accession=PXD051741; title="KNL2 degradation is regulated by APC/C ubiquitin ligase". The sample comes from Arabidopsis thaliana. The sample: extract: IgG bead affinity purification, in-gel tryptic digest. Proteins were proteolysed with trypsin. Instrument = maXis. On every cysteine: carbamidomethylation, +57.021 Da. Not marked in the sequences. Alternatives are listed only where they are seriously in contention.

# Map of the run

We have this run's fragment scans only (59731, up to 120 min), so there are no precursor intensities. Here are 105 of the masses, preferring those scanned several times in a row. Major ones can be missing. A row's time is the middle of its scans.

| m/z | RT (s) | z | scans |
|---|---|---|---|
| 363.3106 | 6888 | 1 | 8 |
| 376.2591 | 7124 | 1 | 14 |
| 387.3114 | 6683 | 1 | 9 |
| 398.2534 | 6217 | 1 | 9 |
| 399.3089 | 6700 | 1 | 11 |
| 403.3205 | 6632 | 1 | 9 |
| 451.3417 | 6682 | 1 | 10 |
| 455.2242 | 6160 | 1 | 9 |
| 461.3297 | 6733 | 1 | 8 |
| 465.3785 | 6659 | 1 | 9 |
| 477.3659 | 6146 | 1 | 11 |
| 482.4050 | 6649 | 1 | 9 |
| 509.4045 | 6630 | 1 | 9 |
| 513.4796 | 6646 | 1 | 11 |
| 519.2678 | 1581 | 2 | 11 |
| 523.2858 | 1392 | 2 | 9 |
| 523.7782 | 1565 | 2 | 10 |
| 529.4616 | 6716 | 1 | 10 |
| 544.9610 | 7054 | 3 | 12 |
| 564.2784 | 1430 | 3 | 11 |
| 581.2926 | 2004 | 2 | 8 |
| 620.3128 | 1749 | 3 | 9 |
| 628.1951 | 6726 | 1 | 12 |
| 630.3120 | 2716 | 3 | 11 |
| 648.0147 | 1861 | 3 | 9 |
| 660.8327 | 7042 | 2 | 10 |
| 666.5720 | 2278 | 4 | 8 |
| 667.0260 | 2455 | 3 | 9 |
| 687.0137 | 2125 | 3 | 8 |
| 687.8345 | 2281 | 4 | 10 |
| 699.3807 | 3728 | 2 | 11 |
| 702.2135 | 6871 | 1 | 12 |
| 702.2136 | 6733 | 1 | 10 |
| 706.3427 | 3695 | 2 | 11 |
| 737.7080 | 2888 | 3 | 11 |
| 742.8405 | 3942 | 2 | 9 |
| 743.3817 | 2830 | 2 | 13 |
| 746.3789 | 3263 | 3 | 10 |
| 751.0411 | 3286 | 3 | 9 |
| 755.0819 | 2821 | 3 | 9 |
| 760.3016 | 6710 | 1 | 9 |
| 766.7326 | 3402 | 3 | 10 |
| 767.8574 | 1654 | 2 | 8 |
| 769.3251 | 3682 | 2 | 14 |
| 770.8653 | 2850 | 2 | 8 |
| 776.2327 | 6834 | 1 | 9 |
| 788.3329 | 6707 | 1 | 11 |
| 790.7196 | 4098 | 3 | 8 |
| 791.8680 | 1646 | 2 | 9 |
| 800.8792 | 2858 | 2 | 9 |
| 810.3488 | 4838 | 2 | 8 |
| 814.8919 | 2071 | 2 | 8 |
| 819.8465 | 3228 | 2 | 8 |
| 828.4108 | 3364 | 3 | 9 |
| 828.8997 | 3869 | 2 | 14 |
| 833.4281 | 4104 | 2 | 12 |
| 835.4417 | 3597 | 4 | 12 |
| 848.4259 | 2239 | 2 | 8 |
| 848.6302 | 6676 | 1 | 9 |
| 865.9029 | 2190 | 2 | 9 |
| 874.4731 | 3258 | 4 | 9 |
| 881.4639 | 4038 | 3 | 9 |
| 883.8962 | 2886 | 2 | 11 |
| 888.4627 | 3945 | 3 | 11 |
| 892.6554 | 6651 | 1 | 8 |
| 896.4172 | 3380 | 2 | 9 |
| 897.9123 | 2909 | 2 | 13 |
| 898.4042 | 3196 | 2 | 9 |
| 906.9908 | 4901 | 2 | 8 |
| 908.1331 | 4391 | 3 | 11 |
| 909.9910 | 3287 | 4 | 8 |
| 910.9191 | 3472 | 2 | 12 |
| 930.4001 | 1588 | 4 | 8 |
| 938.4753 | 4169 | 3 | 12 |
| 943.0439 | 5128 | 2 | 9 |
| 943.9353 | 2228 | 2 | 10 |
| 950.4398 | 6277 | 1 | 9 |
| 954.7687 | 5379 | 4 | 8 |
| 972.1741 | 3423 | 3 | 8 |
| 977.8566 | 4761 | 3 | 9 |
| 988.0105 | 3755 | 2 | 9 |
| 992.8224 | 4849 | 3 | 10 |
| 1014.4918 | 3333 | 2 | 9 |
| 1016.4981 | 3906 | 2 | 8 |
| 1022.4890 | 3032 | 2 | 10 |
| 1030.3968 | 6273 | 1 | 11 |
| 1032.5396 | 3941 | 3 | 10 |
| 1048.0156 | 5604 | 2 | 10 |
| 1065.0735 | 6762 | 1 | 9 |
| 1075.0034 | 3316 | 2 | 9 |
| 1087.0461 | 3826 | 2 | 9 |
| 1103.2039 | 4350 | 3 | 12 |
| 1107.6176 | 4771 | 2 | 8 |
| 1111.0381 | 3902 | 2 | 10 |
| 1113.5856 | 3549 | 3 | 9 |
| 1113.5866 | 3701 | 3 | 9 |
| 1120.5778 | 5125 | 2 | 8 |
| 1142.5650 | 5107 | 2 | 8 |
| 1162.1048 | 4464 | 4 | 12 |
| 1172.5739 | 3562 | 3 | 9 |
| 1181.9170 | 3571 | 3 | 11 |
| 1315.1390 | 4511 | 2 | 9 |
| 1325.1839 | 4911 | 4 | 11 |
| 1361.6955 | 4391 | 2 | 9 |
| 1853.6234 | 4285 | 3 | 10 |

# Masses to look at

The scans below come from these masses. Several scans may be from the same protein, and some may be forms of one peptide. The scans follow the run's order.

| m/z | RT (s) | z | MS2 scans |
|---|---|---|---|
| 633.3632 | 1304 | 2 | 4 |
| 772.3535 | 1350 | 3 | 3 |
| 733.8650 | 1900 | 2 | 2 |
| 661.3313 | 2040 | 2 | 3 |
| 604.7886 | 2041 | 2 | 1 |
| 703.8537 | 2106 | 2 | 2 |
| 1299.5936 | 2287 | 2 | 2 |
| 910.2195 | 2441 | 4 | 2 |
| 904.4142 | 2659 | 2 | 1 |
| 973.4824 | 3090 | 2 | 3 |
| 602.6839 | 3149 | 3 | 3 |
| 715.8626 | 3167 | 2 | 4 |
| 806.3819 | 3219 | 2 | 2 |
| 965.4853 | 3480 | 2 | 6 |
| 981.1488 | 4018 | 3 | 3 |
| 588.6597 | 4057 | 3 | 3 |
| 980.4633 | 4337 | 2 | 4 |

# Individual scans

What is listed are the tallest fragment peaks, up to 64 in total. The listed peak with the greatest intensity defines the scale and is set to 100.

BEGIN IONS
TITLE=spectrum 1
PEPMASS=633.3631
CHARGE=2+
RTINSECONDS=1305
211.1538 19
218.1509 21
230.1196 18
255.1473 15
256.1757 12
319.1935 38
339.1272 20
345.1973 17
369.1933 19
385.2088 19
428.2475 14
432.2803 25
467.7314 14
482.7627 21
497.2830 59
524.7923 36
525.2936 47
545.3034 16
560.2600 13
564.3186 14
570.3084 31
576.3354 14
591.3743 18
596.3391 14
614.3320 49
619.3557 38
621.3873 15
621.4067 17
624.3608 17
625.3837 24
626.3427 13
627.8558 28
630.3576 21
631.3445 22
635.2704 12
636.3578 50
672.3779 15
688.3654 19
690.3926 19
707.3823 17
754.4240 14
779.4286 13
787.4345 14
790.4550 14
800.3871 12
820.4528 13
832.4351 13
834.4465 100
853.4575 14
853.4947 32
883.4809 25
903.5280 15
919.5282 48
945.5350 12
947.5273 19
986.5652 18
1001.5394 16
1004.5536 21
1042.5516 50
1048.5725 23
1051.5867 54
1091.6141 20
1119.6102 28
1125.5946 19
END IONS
Peak identities: none made
Match: not identified

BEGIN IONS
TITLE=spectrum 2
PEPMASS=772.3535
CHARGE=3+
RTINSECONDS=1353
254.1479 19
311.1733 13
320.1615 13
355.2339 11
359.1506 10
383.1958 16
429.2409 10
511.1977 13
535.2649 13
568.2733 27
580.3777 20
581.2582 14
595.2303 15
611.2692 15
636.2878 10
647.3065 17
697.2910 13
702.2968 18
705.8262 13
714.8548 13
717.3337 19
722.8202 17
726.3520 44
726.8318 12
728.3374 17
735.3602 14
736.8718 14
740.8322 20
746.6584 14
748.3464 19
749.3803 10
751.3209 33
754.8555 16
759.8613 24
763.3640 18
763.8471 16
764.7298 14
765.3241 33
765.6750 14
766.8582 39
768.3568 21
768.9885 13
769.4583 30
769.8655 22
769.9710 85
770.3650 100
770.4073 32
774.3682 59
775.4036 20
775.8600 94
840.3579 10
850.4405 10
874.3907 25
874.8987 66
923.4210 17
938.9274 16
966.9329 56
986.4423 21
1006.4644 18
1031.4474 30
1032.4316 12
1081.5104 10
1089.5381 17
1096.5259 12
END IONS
Peak identities: 966.9329 is y16(2+) | 1031.4474 is y17(2+) | 568.2733 is b6 | 874.3907 is y14(2+) | 254.1479 is b3 | 1006.4644 is b18(2+) | 647.3065 is b7-H2O | 383.1958 is b4
Match: GPVEGQPMDVEENKKEEDER
How sure: about even

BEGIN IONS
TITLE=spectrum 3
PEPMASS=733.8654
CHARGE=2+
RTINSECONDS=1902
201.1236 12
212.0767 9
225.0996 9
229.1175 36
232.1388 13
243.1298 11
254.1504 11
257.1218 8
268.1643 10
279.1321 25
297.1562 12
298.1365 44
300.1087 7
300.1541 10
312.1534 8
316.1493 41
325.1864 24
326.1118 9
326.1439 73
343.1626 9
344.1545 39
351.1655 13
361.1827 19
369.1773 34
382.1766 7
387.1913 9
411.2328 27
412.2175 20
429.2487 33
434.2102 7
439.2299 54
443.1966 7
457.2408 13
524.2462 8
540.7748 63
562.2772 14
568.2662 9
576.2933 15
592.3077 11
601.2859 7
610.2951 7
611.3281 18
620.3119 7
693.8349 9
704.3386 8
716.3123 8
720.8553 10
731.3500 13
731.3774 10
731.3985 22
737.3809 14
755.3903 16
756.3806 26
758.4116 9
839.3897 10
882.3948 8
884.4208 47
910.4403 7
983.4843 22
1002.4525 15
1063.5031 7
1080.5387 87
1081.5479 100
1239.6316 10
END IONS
Peak identities: 1081.5479 is y10 iso1 | 1080.5387 is y10 | 540.7748 is y10(2+) | 884.4208 is y8 | 298.1365 is b3-H2O | 316.1493 is b3 | 344.1545 is y3-NH3 | 229.1175 is b2 | 369.1773 is b4-H2O | 983.4843 is y9 | 361.1827 is y3 | 611.3281 is y5 | 755.3903 is y7 | 576.2933 is y11(2+) | 457.2408 is y4-NH3 | 232.1388 is y2 | 201.1236 is a2 | 300.1541 is internal LEG | 268.1643 is internal APV | 225.0996 is internal SH | 387.1913 is b4 | 1063.5031 is y10-NH3
Match: DLSAPVEGSHLEGR
How sure: almost certain

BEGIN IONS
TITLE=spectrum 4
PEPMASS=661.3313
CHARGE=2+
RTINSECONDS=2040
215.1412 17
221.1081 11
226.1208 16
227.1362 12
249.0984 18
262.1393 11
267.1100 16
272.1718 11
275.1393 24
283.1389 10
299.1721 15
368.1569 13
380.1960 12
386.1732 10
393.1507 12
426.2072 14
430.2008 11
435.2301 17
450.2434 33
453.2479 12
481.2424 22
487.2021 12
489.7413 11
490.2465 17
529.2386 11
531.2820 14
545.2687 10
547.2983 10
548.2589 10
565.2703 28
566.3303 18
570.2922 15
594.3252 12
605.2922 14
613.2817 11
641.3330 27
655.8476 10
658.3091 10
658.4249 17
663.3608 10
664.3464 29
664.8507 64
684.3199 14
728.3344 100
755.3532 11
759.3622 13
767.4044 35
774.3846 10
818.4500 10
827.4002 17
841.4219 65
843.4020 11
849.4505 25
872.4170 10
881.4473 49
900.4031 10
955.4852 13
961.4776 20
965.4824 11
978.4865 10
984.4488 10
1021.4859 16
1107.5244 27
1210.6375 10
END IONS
Peak identities: 728.3344 is y6 | 841.4219 is y7 | 450.2434 is y4 | 565.2703 is y5 | 1107.5244 is y9 | 481.2424 is b4 | 566.3303 is a5 | 215.1412 is b2 | 368.1569 is internal TEH | 594.3252 is b5 | 380.1960 is internal EHL | 453.2479 is a4 | 529.2386 is internal HLYD | 489.7413 is y8(2+) | 872.4170 is b7 | 283.1389 is y5(2+) | 545.2687 is y9-H2O(2+) | 978.4865 is y8
Match: LTEHLYDAGFR
How sure: almost certain

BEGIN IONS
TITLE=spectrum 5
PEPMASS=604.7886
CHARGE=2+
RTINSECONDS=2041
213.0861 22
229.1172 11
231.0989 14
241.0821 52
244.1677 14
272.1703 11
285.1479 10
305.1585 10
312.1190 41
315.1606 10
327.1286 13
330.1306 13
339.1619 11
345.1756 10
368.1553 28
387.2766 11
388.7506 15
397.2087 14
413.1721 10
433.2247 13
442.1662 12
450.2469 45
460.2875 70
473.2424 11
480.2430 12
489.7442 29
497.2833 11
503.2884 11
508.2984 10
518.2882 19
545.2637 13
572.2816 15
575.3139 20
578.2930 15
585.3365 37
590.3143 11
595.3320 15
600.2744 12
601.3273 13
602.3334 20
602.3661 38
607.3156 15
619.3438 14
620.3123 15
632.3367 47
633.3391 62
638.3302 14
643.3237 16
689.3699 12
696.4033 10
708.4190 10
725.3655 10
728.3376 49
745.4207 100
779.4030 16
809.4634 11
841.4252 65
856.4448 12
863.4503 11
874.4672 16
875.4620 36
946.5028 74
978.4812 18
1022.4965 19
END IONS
Against scan 4, the neutral mass is about 113.09 Da lighter. Recurring here: scan 4's y4, y6, y7, y8 and y8(2+). Shifted by that mass: scan 4's b4 to 368.1553 (b3 here).
Peak identities: 841.4252 is y7 | 728.3376 is y6 | 450.2469 is y4 | 489.7442 is y8(2+) | 368.1553 is b3 | 213.0861 is b2-H2O | 978.4812 is y8 | 231.0989 is b2 | 545.2637 is y9-H2O(2+) | 433.2247 is y4-NH3 | 305.1585 is y2-NH3
Match: TEHLYDAGFR
How sure: about even

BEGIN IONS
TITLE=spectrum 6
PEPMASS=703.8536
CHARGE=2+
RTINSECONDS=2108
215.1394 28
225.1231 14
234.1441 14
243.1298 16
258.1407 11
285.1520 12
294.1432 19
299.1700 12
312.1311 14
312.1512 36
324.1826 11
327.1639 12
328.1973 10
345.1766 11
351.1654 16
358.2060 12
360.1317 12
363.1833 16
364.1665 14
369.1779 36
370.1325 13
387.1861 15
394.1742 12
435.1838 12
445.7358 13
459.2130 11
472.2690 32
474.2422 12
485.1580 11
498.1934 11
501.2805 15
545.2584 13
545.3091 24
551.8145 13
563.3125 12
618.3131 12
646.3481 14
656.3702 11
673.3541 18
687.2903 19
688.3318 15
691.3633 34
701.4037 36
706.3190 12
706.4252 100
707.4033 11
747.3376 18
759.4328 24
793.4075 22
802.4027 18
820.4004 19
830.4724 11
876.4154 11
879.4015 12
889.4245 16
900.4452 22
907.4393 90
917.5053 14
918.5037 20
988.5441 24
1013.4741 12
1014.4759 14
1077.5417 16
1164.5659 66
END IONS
Peak identities: 907.4393 is y8 | 1164.5659 is y11 | 369.1779 is b4-H2O | 312.1512 is b3-H2O | 691.3633 is y6 | 215.1394 is a2 | 820.4004 is y7 | 673.3541 is y6-H2O | 802.4027 is y7-H2O | 363.1833 is y3 | 243.1298 is b2 | 1077.5417 is y10 | 889.4245 is y8-H2O | 387.1861 is b4 | 225.1231 is b2-H2O | 234.1441 is y2 | 563.3125 is y5 | 345.1766 is y3-H2O
Match: EISGLSEQSLESK
How sure: almost certain

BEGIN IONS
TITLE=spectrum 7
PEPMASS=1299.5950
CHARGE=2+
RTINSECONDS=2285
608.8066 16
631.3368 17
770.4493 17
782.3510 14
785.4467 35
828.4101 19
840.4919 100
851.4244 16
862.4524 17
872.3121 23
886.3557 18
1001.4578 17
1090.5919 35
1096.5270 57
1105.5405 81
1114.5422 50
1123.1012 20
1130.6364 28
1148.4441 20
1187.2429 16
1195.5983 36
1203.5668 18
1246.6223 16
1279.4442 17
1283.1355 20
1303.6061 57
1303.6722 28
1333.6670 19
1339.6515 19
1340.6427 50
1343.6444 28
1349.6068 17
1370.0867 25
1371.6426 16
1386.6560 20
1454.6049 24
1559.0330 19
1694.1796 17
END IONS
Peak identities: 1096.5270 is y11 | 1195.5983 is y12 | 631.3368 is y6 | 851.4244 is y8
Match: EAEAESGGGGSGTDVVVASSGYGAQEVK
How sure: about even

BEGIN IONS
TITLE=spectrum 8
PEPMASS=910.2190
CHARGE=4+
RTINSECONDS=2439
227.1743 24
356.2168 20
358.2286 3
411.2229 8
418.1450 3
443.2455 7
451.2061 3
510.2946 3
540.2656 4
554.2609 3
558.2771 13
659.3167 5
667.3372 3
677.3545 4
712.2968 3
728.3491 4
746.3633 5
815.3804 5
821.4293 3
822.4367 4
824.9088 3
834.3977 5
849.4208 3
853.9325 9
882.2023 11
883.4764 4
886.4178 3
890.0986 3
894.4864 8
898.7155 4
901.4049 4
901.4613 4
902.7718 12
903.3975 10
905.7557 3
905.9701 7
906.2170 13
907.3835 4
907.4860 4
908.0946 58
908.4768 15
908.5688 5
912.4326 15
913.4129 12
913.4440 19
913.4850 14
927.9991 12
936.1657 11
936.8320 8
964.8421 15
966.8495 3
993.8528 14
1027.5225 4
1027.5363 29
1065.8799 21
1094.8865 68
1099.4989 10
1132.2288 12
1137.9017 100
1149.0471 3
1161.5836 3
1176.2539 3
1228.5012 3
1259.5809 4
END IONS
Peak identities: 1137.9017 is y34(3+) | 1094.8865 is y33(3+) | 1027.5363 is y31(3+) | 227.1743 is b2 | 1065.8799 is y32(3+) | 356.2168 is b3 | 964.8421 is y29(3+) | 993.8528 is y30(3+) | 558.2771 is b5 | 906.2170 is precursor-NH3(4+) iso1 | 927.9991 is y19(2+) | 905.9701 is precursor-NH3(4+) | 443.2455 is b4 | 659.3167 is b6 | 746.3633 is b7 | 815.3804 is b8-H2O | 677.3545 is y7 | 540.2656 is b5-H2O | 728.3491 is b7-H2O
Match: LIESDTSSSASAIYTEKPITRPSLPASSASSATVGR
How sure: about even

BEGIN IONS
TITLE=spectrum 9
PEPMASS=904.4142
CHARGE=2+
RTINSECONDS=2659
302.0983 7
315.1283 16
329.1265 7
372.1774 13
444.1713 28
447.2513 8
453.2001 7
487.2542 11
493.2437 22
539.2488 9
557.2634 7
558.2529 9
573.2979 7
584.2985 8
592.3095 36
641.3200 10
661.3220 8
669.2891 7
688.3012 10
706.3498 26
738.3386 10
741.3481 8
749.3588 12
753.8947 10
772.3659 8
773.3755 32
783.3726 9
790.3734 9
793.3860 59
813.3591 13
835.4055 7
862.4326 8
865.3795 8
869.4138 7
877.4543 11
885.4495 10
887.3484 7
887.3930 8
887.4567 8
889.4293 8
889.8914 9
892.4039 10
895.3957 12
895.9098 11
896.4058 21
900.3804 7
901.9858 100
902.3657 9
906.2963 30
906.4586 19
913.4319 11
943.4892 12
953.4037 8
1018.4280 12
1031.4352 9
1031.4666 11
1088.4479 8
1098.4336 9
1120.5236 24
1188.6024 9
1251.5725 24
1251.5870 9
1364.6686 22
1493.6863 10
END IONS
Peak identities: 592.3095 is y5 | 444.1713 is b4 | 1251.5725 is y11 | 1120.5236 is y10 | 1364.6686 is y12 | 493.2437 is y4 | 896.4058 is precursor-NH3(2+) iso1 | 315.1283 is b3 | 372.1774 is internal EEL | 895.3957 is precursor-H2O(2+) | 895.9098 is precursor-NH3(2+) | 738.3386 is y13-H2O(2+) | 1493.6863 is y13 | 688.3012 is b6 | 539.2488 is b5-H2O | 557.2634 is b5
Match: NAEELMDENAVVMQSK
How sure: highly likely

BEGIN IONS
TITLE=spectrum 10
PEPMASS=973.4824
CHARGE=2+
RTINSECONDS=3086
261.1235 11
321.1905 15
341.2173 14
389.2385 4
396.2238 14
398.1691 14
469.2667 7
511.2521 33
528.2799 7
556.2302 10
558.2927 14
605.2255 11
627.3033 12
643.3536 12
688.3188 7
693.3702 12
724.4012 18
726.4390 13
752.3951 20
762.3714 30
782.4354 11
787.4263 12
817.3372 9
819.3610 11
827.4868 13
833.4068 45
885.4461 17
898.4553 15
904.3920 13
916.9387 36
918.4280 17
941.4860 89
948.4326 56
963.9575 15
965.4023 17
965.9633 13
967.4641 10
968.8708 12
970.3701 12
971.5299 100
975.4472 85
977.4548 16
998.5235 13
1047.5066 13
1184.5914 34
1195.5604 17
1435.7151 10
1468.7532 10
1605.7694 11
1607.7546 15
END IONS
Peak identities: 941.4860 is precursor-CH4SO(2+) | 948.4326 is y8 | 833.4068 is y7 | 916.9387 is y16(2+) | 1184.5914 is b11 | 511.2521 is b5 | 762.3714 is y6 | 752.3951 is b7 | 724.4012 is a7 | 1607.7546 is y14 | 321.1905 is b3-H2O | 396.2238 is b4 | 398.1691 is internal PQGD | 1047.5066 is y9 | 998.5235 is b9 | 1435.7151 is y12 | 389.2385 is y3
Match: LPQGDQLFVDAPEM[+15.9949]IEK
How sure: almost certain

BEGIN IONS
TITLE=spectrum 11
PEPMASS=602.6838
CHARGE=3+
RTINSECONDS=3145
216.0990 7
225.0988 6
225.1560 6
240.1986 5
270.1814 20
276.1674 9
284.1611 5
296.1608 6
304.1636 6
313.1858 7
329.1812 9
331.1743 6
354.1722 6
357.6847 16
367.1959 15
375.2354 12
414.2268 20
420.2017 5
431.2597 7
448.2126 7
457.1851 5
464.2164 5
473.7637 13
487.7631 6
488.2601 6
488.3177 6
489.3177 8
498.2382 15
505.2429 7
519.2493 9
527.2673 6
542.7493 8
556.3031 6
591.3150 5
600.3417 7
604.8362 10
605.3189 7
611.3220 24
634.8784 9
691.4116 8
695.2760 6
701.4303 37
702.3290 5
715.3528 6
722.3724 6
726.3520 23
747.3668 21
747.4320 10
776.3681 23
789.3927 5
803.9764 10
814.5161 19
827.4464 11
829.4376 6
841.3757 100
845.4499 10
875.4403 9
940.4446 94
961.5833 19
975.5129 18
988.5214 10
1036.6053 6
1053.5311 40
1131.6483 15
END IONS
Peak identities: 701.4303 is y6 | 414.2268 is b8-H2O(2+) | 814.5161 is y7 | 961.5833 is y8 | 975.5129 is b9-NH3 | 357.6847 is b7-H2O(2+) | 375.2354 is y3 | 827.4464 is b8-H2O | 747.4320 is y13(2+) | 803.9764 is y14(2+) | 329.1812 is b6-H2O(2+) | 634.8784 is y11(2+) | 276.1674 is y2 | 313.1858 is b3 | 488.2601 is b9-NH3(2+) | 715.3528 is b7-NH3 | 296.1608 is b3-NH3 | 487.7631 is b9-H2O(2+) | 488.3177 is y4 | 420.2017 is internal PQHG
Match: QALPQHGLFIVNLVTR
How sure: almost certain

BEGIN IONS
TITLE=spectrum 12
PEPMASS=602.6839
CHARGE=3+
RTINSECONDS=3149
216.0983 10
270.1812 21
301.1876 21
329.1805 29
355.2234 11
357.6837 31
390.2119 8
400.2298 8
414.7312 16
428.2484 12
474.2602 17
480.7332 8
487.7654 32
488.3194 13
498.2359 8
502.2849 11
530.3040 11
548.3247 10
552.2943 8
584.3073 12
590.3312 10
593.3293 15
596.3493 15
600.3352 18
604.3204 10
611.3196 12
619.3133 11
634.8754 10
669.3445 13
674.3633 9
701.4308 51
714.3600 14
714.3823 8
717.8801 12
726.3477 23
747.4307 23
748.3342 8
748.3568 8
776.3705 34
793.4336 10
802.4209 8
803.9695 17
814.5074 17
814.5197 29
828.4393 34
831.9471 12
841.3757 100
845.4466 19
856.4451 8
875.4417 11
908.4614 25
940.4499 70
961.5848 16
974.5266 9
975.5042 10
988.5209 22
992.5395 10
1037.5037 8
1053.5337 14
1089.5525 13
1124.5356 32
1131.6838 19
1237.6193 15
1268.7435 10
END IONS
The same precursor as scan 11 and at about the same time. The peaks in common include scan 11's y4, y6, y7, y8, y11(2+), y13(2+) and y14(2+).
Peak identities: 701.4308 is y6 | 828.4393 is b8-NH3 | 487.7654 is b9-H2O(2+) | 357.6837 is b7-H2O(2+) | 814.5197 is y7 | 329.1805 is b6-H2O(2+) | 747.4307 is y13(2+) | 1131.6838 is y10 | 845.4466 is b8 | 803.9695 is y14(2+) | 961.5848 is y8 | 714.3600 is b7-H2O | 488.3194 is y4 | 428.2484 is internal NLVT | 992.5395 is b9 | 634.8754 is y11(2+) | 1268.7435 is y11 | 975.5042 is b9-NH3 | 974.5266 is b9-H2O
Match: QALPQHGLFIVNLVTR
How sure: almost certain

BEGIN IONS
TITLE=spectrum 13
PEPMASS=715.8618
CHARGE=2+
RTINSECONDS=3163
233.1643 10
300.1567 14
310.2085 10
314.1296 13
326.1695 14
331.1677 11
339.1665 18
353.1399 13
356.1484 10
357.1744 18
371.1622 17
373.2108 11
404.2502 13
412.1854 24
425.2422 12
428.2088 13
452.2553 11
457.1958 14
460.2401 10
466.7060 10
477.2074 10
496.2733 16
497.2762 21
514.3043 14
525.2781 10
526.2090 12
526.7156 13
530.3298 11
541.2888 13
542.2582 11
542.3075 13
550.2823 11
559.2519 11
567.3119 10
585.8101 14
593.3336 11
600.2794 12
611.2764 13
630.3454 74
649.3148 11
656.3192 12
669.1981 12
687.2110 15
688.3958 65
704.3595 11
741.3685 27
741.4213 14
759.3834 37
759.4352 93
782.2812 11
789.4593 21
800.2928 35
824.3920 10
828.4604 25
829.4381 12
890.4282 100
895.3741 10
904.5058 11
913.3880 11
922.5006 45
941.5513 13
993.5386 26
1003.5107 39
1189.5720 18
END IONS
Peak identities: 890.4282 is y8 | 630.3454 is y6 | 1003.5107 is y9 | 759.3834 is y7 | 741.3685 is y7-H2O | 339.1665 is b4-H2O | 1189.5720 is y11 | 357.1744 is b4 | 300.1567 is internal ALD | 326.1695 is internal PEV | 541.2888 is b6 | 404.2502 is y4 | 428.2088 is b5
Match: GALDALMEPEVGTK
How sure: almost certain

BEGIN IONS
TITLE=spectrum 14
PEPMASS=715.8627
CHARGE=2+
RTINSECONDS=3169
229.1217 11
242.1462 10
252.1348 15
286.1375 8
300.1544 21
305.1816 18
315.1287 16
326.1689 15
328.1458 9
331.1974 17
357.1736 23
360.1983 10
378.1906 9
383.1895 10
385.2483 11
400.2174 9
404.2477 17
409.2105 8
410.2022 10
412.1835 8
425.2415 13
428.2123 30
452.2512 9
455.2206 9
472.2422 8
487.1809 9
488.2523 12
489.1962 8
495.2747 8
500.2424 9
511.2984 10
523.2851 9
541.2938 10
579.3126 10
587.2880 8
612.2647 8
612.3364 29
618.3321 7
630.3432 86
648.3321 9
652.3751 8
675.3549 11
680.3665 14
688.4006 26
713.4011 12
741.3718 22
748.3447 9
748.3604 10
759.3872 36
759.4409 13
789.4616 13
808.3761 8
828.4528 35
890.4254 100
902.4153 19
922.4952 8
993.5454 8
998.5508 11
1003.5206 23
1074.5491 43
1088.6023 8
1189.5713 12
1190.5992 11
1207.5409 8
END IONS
Same precursor as scan 13 and at about the same time. Shared peaks include that scan's b5, b6, y4, y6, y7, y8, y9 and y11.
Peak identities: 890.4254 is y8 | 630.3432 is y6 | 1074.5491 is y10 | 759.3872 is y7 | 428.2123 is b5 | 612.3364 is y6-H2O | 1003.5206 is y9 | 357.1736 is b4 | 741.3718 is y7-H2O | 300.1544 is internal ALD | 305.1816 is y3 | 404.2477 is y4 | 326.1689 is internal PEV | 1189.5713 is y11 | 410.2022 is b5-H2O | 383.1895 is internal PEVG | 242.1462 is b3 | 541.2938 is b6 | 523.2851 is b6-H2O | 400.2174 is a5 | 487.1809 is internal MEPE | 286.1375 is internal EVG
Match: GALDALMEPEVGTK
How sure: almost certain

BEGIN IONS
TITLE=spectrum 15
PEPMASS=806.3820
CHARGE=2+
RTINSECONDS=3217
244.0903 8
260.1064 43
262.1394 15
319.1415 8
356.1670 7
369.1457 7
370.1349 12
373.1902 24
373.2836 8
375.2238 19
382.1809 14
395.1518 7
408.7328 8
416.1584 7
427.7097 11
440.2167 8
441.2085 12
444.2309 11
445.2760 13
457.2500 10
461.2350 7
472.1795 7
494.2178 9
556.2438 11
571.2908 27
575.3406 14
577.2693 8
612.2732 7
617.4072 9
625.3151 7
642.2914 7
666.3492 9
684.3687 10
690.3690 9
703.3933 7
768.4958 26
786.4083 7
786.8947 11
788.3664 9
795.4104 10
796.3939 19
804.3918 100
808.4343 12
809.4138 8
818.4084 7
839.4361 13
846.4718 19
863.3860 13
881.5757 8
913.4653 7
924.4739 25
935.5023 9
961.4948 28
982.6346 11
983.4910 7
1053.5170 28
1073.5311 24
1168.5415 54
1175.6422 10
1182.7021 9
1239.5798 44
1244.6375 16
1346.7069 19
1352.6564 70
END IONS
Peak identities: 1352.6564 is y12 | 1168.5415 is y10 | 1239.5798 is y11 | 260.1064 is b2 | 1053.5170 is y9 | 924.4739 is y8 | 373.1902 is b3 | 375.2238 is y3 | 262.1394 is y2 | 575.3406 is y5 | 444.2309 is b4 | 690.3690 is y6 | 356.1670 is b3-NH3
Match: MQLADESFDTVLDK
How sure: almost certain

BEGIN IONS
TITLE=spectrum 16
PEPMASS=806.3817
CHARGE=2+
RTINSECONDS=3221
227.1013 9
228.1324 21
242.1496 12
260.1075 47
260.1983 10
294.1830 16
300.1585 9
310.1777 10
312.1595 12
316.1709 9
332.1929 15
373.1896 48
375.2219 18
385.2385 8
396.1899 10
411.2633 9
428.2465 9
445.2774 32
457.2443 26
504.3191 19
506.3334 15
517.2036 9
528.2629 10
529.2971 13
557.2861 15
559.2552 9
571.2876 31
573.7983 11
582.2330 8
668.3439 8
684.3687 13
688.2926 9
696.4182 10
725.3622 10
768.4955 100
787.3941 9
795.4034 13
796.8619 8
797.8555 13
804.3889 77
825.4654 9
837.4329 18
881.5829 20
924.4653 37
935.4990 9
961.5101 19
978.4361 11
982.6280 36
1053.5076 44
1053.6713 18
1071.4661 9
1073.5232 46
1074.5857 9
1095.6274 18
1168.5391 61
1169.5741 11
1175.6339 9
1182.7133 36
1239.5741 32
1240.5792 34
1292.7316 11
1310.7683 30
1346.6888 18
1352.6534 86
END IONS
The same precursor as scan 15 and at about the same time. Shared peaks include that scan's b2, b3, y3, y8, y9, y10, y11 and y12.
Peak identities: 1352.6534 is y12 | 1168.5391 is y10 | 373.1896 is b3 | 260.1075 is b2 | 1053.5076 is y9 | 924.4653 is y8 | 1240.5792 is y11 iso1 | 1239.5741 is y11 | 375.2219 is y3 | 837.4329 is y7 | 797.8555 is precursor-NH3(2+) | 559.2552 is b5 | 688.2926 is b6
Match: MQLADESFDTVLDK
How sure: almost certain

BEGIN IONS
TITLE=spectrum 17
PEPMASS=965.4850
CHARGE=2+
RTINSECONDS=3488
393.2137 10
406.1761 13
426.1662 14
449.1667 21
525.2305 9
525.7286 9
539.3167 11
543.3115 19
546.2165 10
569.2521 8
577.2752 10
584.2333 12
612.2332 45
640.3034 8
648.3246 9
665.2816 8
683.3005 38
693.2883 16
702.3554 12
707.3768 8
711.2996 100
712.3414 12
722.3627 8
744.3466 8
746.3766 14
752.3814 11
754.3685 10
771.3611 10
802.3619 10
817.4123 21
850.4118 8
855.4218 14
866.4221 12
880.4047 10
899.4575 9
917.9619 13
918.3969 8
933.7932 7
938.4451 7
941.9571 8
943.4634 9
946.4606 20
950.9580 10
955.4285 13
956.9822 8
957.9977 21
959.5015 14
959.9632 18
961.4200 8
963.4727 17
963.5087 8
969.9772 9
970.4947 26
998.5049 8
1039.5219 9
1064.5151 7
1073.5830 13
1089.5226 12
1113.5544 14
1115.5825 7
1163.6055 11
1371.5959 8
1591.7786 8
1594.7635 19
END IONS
Compared with scan 10, this peptide measures about 15.99 Da lighter. The peaks in common include scan 10's b7. Shifted by that mass: that scan's y6 to 746.3766, y7 to 817.4123, y14 to 1591.7786.
Peak identities: 817.4123 is y7 | 1113.5544 is b10 | 746.3766 is y6 | 752.3814 is b7 | 899.4575 is b8 | 956.9822 is precursor-NH3(2+) | 1591.7786 is y14
Match: LPQGDQLFVDAPEMIEK
How sure: highly likely

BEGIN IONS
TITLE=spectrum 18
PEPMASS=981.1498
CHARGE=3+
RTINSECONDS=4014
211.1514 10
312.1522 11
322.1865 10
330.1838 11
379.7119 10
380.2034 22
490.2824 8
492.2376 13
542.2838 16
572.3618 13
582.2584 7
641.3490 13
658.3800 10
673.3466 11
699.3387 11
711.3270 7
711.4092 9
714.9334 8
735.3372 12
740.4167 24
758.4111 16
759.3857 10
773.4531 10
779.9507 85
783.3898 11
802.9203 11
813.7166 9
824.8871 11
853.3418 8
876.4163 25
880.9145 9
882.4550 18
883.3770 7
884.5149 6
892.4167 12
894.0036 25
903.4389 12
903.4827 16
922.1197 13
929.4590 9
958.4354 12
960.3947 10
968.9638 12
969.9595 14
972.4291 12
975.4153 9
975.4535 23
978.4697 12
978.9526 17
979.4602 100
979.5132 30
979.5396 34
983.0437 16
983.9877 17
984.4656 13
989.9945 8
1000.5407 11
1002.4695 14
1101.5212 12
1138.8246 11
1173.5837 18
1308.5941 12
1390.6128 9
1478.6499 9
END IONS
Peak identities: 876.4163 is y16(2+) | 740.4167 is b7 | 903.4827 is b8 | 542.2838 is b5 | 641.3490 is b6 | 492.2376 is y9(2+) | 903.4389 is y17-NH3(2+) | 1101.5212 is y20(2+) | 322.1865 is y2
Match: VVVEDVVYESAPSNLEDLSTSSDLAFR
How sure: highly likely

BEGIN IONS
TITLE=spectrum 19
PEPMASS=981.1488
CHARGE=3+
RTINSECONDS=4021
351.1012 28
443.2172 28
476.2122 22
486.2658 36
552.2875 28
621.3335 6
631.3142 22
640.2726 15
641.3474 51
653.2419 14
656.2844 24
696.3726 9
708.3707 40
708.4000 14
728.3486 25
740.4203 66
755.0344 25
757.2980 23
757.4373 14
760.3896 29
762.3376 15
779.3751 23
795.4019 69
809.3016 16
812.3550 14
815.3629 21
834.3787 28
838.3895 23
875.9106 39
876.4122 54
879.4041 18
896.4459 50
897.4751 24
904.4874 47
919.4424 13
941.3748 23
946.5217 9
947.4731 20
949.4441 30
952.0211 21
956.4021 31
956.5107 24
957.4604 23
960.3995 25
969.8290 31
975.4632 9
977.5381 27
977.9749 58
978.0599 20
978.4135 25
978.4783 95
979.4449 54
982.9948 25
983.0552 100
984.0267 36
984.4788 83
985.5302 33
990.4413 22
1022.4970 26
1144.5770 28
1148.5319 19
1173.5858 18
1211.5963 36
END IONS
The same precursor as scan 18 and at about the same time. Shared peaks include that scan's b6, b7 and y16(2+).
Peak identities: 795.4019 is y7 | 740.4203 is b7 | 876.4122 is y16(2+) | 641.3474 is b6 | 896.4459 is y8 | 708.3707 is y6 | 1211.5963 is y11 | 443.2172 is internal VVED | 656.2844 is internal PSNLED | 879.4041 is y8-NH3 | 975.4632 is precursor-NH3(3+) | 621.3335 is y5
Match: VVVEDVVYESAPSNLEDLSTSSDLAFR
How sure: highly likely

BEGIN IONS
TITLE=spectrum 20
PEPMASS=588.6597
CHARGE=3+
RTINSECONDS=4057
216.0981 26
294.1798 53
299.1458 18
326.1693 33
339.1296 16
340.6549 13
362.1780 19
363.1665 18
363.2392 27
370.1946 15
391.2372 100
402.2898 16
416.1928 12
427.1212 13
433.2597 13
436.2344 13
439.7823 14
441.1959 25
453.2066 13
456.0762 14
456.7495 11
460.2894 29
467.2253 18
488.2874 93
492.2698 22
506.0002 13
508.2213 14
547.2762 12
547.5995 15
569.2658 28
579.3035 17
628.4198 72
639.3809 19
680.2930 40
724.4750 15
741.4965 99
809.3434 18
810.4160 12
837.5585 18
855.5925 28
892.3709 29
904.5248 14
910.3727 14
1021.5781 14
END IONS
Peak identities: 741.4965 is y6 | 628.4198 is y5 | 680.2930 is b6 | 892.3709 is b8-H2O | 837.5585 is y7-NH3 | 809.3434 is b7 | 724.4750 is y6-NH3 | 910.3727 is b8 | 340.6549 is b6(2+)
Match: HDELGQETLLNLLLR
How sure: highly likely

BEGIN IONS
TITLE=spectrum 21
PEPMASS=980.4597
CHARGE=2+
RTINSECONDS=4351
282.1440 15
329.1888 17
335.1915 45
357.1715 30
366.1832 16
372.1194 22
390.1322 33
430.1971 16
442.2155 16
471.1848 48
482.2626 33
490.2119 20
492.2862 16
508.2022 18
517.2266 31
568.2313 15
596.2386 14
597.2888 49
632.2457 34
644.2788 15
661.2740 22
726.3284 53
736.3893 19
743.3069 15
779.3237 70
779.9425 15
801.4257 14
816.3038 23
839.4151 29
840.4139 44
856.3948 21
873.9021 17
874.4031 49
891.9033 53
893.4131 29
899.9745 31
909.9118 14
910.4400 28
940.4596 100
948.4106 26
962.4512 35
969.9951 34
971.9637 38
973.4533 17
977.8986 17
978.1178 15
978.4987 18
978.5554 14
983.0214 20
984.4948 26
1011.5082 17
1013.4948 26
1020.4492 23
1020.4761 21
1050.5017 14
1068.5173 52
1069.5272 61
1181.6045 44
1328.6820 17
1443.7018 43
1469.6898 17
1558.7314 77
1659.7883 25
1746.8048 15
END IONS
Peak identities: 940.4596 is y8 | 1558.7314 is y13 | 779.3237 is b8 | 1069.5272 is y9 iso1 | 726.3284 is y6 | 1068.5173 is y9 | 597.2888 is y5 | 874.4031 is b9-H2O | 335.1915 is y3 | 1181.6045 is y10 | 1443.7018 is y12 | 971.9637 is precursor-NH3(2+) | 632.2457 is b7 | 482.2626 is y4 | 517.2266 is b6 | 839.4151 is y7 | 1659.7883 is y14 | 1020.4761 is b10 | 1328.6820 is y11 | 873.9021 is y15(2+) | 1746.8048 is y15 | 1050.5017 is y9-H2O
Match: AAASTDDFLQTLEDFTSK
How sure: almost certain

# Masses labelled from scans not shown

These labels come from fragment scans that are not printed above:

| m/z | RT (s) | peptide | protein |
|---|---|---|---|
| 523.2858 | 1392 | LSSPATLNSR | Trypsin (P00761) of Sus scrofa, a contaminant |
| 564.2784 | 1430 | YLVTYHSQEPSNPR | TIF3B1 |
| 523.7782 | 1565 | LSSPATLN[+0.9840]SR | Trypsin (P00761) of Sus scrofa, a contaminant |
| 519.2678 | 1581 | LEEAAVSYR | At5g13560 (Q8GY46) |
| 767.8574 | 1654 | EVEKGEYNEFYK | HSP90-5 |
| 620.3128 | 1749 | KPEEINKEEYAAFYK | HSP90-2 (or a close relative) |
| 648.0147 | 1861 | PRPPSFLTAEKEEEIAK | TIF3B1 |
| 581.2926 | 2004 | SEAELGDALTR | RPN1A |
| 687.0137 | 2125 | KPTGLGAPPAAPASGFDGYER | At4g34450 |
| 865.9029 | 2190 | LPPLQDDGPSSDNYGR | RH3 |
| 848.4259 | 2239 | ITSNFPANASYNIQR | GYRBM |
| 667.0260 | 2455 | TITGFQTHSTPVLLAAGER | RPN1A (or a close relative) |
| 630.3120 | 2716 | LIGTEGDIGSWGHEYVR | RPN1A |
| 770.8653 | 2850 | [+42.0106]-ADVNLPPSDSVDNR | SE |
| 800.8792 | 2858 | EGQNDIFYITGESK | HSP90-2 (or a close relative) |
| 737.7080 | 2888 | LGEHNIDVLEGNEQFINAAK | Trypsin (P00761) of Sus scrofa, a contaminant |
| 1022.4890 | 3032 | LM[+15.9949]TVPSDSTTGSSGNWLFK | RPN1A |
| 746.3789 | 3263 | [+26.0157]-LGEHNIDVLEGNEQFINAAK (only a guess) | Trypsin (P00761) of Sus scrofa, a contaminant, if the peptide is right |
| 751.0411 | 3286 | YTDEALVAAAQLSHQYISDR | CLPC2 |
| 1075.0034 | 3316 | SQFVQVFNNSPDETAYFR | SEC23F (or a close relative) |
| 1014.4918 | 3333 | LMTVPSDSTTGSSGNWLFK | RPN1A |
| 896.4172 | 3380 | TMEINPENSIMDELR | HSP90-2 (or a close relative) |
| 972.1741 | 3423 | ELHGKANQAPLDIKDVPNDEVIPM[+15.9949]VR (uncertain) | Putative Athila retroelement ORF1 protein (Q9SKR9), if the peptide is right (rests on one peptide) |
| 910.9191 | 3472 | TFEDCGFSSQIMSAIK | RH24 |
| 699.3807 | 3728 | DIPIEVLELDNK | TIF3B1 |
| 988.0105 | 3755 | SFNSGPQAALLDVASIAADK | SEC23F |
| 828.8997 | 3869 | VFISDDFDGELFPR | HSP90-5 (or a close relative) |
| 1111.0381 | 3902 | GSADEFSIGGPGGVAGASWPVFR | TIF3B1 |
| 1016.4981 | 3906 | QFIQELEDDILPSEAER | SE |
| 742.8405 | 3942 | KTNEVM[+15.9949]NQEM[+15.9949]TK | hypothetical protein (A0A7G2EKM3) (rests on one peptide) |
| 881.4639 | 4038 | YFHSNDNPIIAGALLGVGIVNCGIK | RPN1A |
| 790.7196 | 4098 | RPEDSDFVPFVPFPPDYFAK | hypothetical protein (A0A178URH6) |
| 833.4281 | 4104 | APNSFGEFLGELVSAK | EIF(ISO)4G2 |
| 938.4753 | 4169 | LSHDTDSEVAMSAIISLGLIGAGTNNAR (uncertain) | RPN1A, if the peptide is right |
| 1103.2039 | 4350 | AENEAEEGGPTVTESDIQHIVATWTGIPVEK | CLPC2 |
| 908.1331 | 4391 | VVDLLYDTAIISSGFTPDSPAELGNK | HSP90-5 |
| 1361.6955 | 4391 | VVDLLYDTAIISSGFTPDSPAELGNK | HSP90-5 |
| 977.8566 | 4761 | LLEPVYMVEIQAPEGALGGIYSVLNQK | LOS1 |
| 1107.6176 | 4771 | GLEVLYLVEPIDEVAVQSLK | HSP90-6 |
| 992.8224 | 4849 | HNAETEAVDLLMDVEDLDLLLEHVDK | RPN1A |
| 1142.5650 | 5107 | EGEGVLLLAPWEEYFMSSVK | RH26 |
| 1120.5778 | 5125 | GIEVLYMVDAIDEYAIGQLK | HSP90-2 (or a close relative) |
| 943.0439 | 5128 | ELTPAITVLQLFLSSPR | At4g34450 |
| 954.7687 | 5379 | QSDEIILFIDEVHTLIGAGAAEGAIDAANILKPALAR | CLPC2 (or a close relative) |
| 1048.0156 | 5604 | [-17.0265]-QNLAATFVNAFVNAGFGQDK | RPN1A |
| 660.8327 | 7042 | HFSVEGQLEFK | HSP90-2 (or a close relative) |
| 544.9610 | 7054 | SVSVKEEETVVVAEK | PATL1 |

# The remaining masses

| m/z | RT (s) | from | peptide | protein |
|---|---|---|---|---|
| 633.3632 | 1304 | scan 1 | unknown | - |
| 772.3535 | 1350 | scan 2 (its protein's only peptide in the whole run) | GPVEGQPMDVEENKKEEDER (uncertain) | ECAP, if the peptide is right (rests on one peptide) |
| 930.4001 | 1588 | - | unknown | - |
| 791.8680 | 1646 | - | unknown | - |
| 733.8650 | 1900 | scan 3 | DLSAPVEGSHLEGR | hypothetical protein (A0A7G2F6T4) |
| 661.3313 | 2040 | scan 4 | LTEHLYDAGFR | Methyltransferase type 11 domain-containing protein (A0A178VRB6) |
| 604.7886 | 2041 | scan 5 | TEHLYDAGFR (uncertain) | Methyltransferase type 11 domain-containing protein (A0A178VRB6), if the peptide is right |
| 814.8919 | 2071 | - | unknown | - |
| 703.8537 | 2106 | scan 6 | EISGLSEQSLESK | hypothetical protein (A0A7G2DX04) |
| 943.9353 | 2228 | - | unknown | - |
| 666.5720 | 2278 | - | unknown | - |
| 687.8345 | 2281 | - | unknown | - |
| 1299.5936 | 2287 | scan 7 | EAEAESGGGGSGTDVVVASSGYGAQEVK (uncertain) | RRM domain-containing protein (A0A178UNF9), if the peptide is right |
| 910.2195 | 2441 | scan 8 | LIESDTSSSASAIYTEKPITRPSLPASSASSATVGR (uncertain) | hypothetical protein (A0A7G2DX04), if the peptide is right |
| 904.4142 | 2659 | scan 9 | NAEELMDENAVVMQSK | hypothetical protein (A0A7G2DX04) |
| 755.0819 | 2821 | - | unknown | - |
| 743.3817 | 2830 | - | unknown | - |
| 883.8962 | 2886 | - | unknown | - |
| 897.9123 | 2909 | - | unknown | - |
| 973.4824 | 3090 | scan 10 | LPQGDQLFVDAPEM[+15.9949]IEK | At4g31480 |
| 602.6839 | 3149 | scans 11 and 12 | QALPQHGLFIVNLVTR | Methyltransferase type 11 domain-containing protein (A0A178VRB6) |
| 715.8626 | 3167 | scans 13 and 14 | GALDALMEPEVGTK | Methyltransferase type 11 domain-containing protein (A0A178VRB6) |
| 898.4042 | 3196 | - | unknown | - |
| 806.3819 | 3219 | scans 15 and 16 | MQLADESFDTVLDK | Methyltransferase type 11 domain-containing protein (A0A178VRB6) |
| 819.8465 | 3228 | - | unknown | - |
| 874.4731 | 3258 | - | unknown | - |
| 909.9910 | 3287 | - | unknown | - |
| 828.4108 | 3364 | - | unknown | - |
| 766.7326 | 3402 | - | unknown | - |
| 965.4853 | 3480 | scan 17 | LPQGDQLFVDAPEMIEK | At4g31480 |
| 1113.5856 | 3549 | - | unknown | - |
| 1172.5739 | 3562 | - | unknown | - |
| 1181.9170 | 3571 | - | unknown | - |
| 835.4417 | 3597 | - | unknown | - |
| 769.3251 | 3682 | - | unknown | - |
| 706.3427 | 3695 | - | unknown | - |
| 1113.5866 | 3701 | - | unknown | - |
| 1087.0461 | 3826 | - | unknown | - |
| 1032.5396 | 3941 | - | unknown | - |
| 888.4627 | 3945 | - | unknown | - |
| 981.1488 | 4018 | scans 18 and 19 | VVVEDVVYESAPSNLEDLSTSSDLAFR | Methyltransferase type 11 domain-containing protein (A0A178VRB6) |
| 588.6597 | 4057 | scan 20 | HDELGQETLLNLLLR | RPN3A (or a close relative) |
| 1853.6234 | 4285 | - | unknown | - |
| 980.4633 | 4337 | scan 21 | AAASTDDFLQTLEDFTSK | Methyltransferase type 11 domain-containing protein (A0A178VRB6) |
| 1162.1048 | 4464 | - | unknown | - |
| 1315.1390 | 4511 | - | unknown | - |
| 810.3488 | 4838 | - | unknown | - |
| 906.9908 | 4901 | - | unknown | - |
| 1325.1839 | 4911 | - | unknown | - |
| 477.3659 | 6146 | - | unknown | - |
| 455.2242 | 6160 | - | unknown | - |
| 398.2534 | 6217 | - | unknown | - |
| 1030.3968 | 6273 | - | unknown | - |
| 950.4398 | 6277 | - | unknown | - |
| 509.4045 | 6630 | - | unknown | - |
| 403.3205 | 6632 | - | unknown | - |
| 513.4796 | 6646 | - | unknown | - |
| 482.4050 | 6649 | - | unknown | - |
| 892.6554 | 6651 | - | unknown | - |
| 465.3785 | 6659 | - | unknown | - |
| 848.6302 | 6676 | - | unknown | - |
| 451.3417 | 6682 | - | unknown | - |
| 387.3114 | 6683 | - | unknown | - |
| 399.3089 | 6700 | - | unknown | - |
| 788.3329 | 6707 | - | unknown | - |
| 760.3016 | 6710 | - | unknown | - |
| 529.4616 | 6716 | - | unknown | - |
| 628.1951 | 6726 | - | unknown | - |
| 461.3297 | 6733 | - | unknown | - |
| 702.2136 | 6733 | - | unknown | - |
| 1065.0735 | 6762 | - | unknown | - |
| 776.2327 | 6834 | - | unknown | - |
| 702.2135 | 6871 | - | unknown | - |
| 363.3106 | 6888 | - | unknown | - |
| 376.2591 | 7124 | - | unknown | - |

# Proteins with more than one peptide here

- Scans 4, 11, 12, 13, 14, 15, 16, 18, 19 and 21: 6 peptides of Methyltransferase type 11 domain-containing protein (AXX17_At2g27950, A0A178VRB6). These scans cover residues 9-26, 82-92, 128-155, 419-445 and 664-679 of its 760 residues. Scan 5 may belong here too.
- Scans 6 and 9: 2 peptides of hypothetical protein (AT9943_LOCUS2334, A0A7G2DX04). These scans cover residues 1542-1554 and 1615-1630 of its 1973 residues. Scan 8 may belong here too.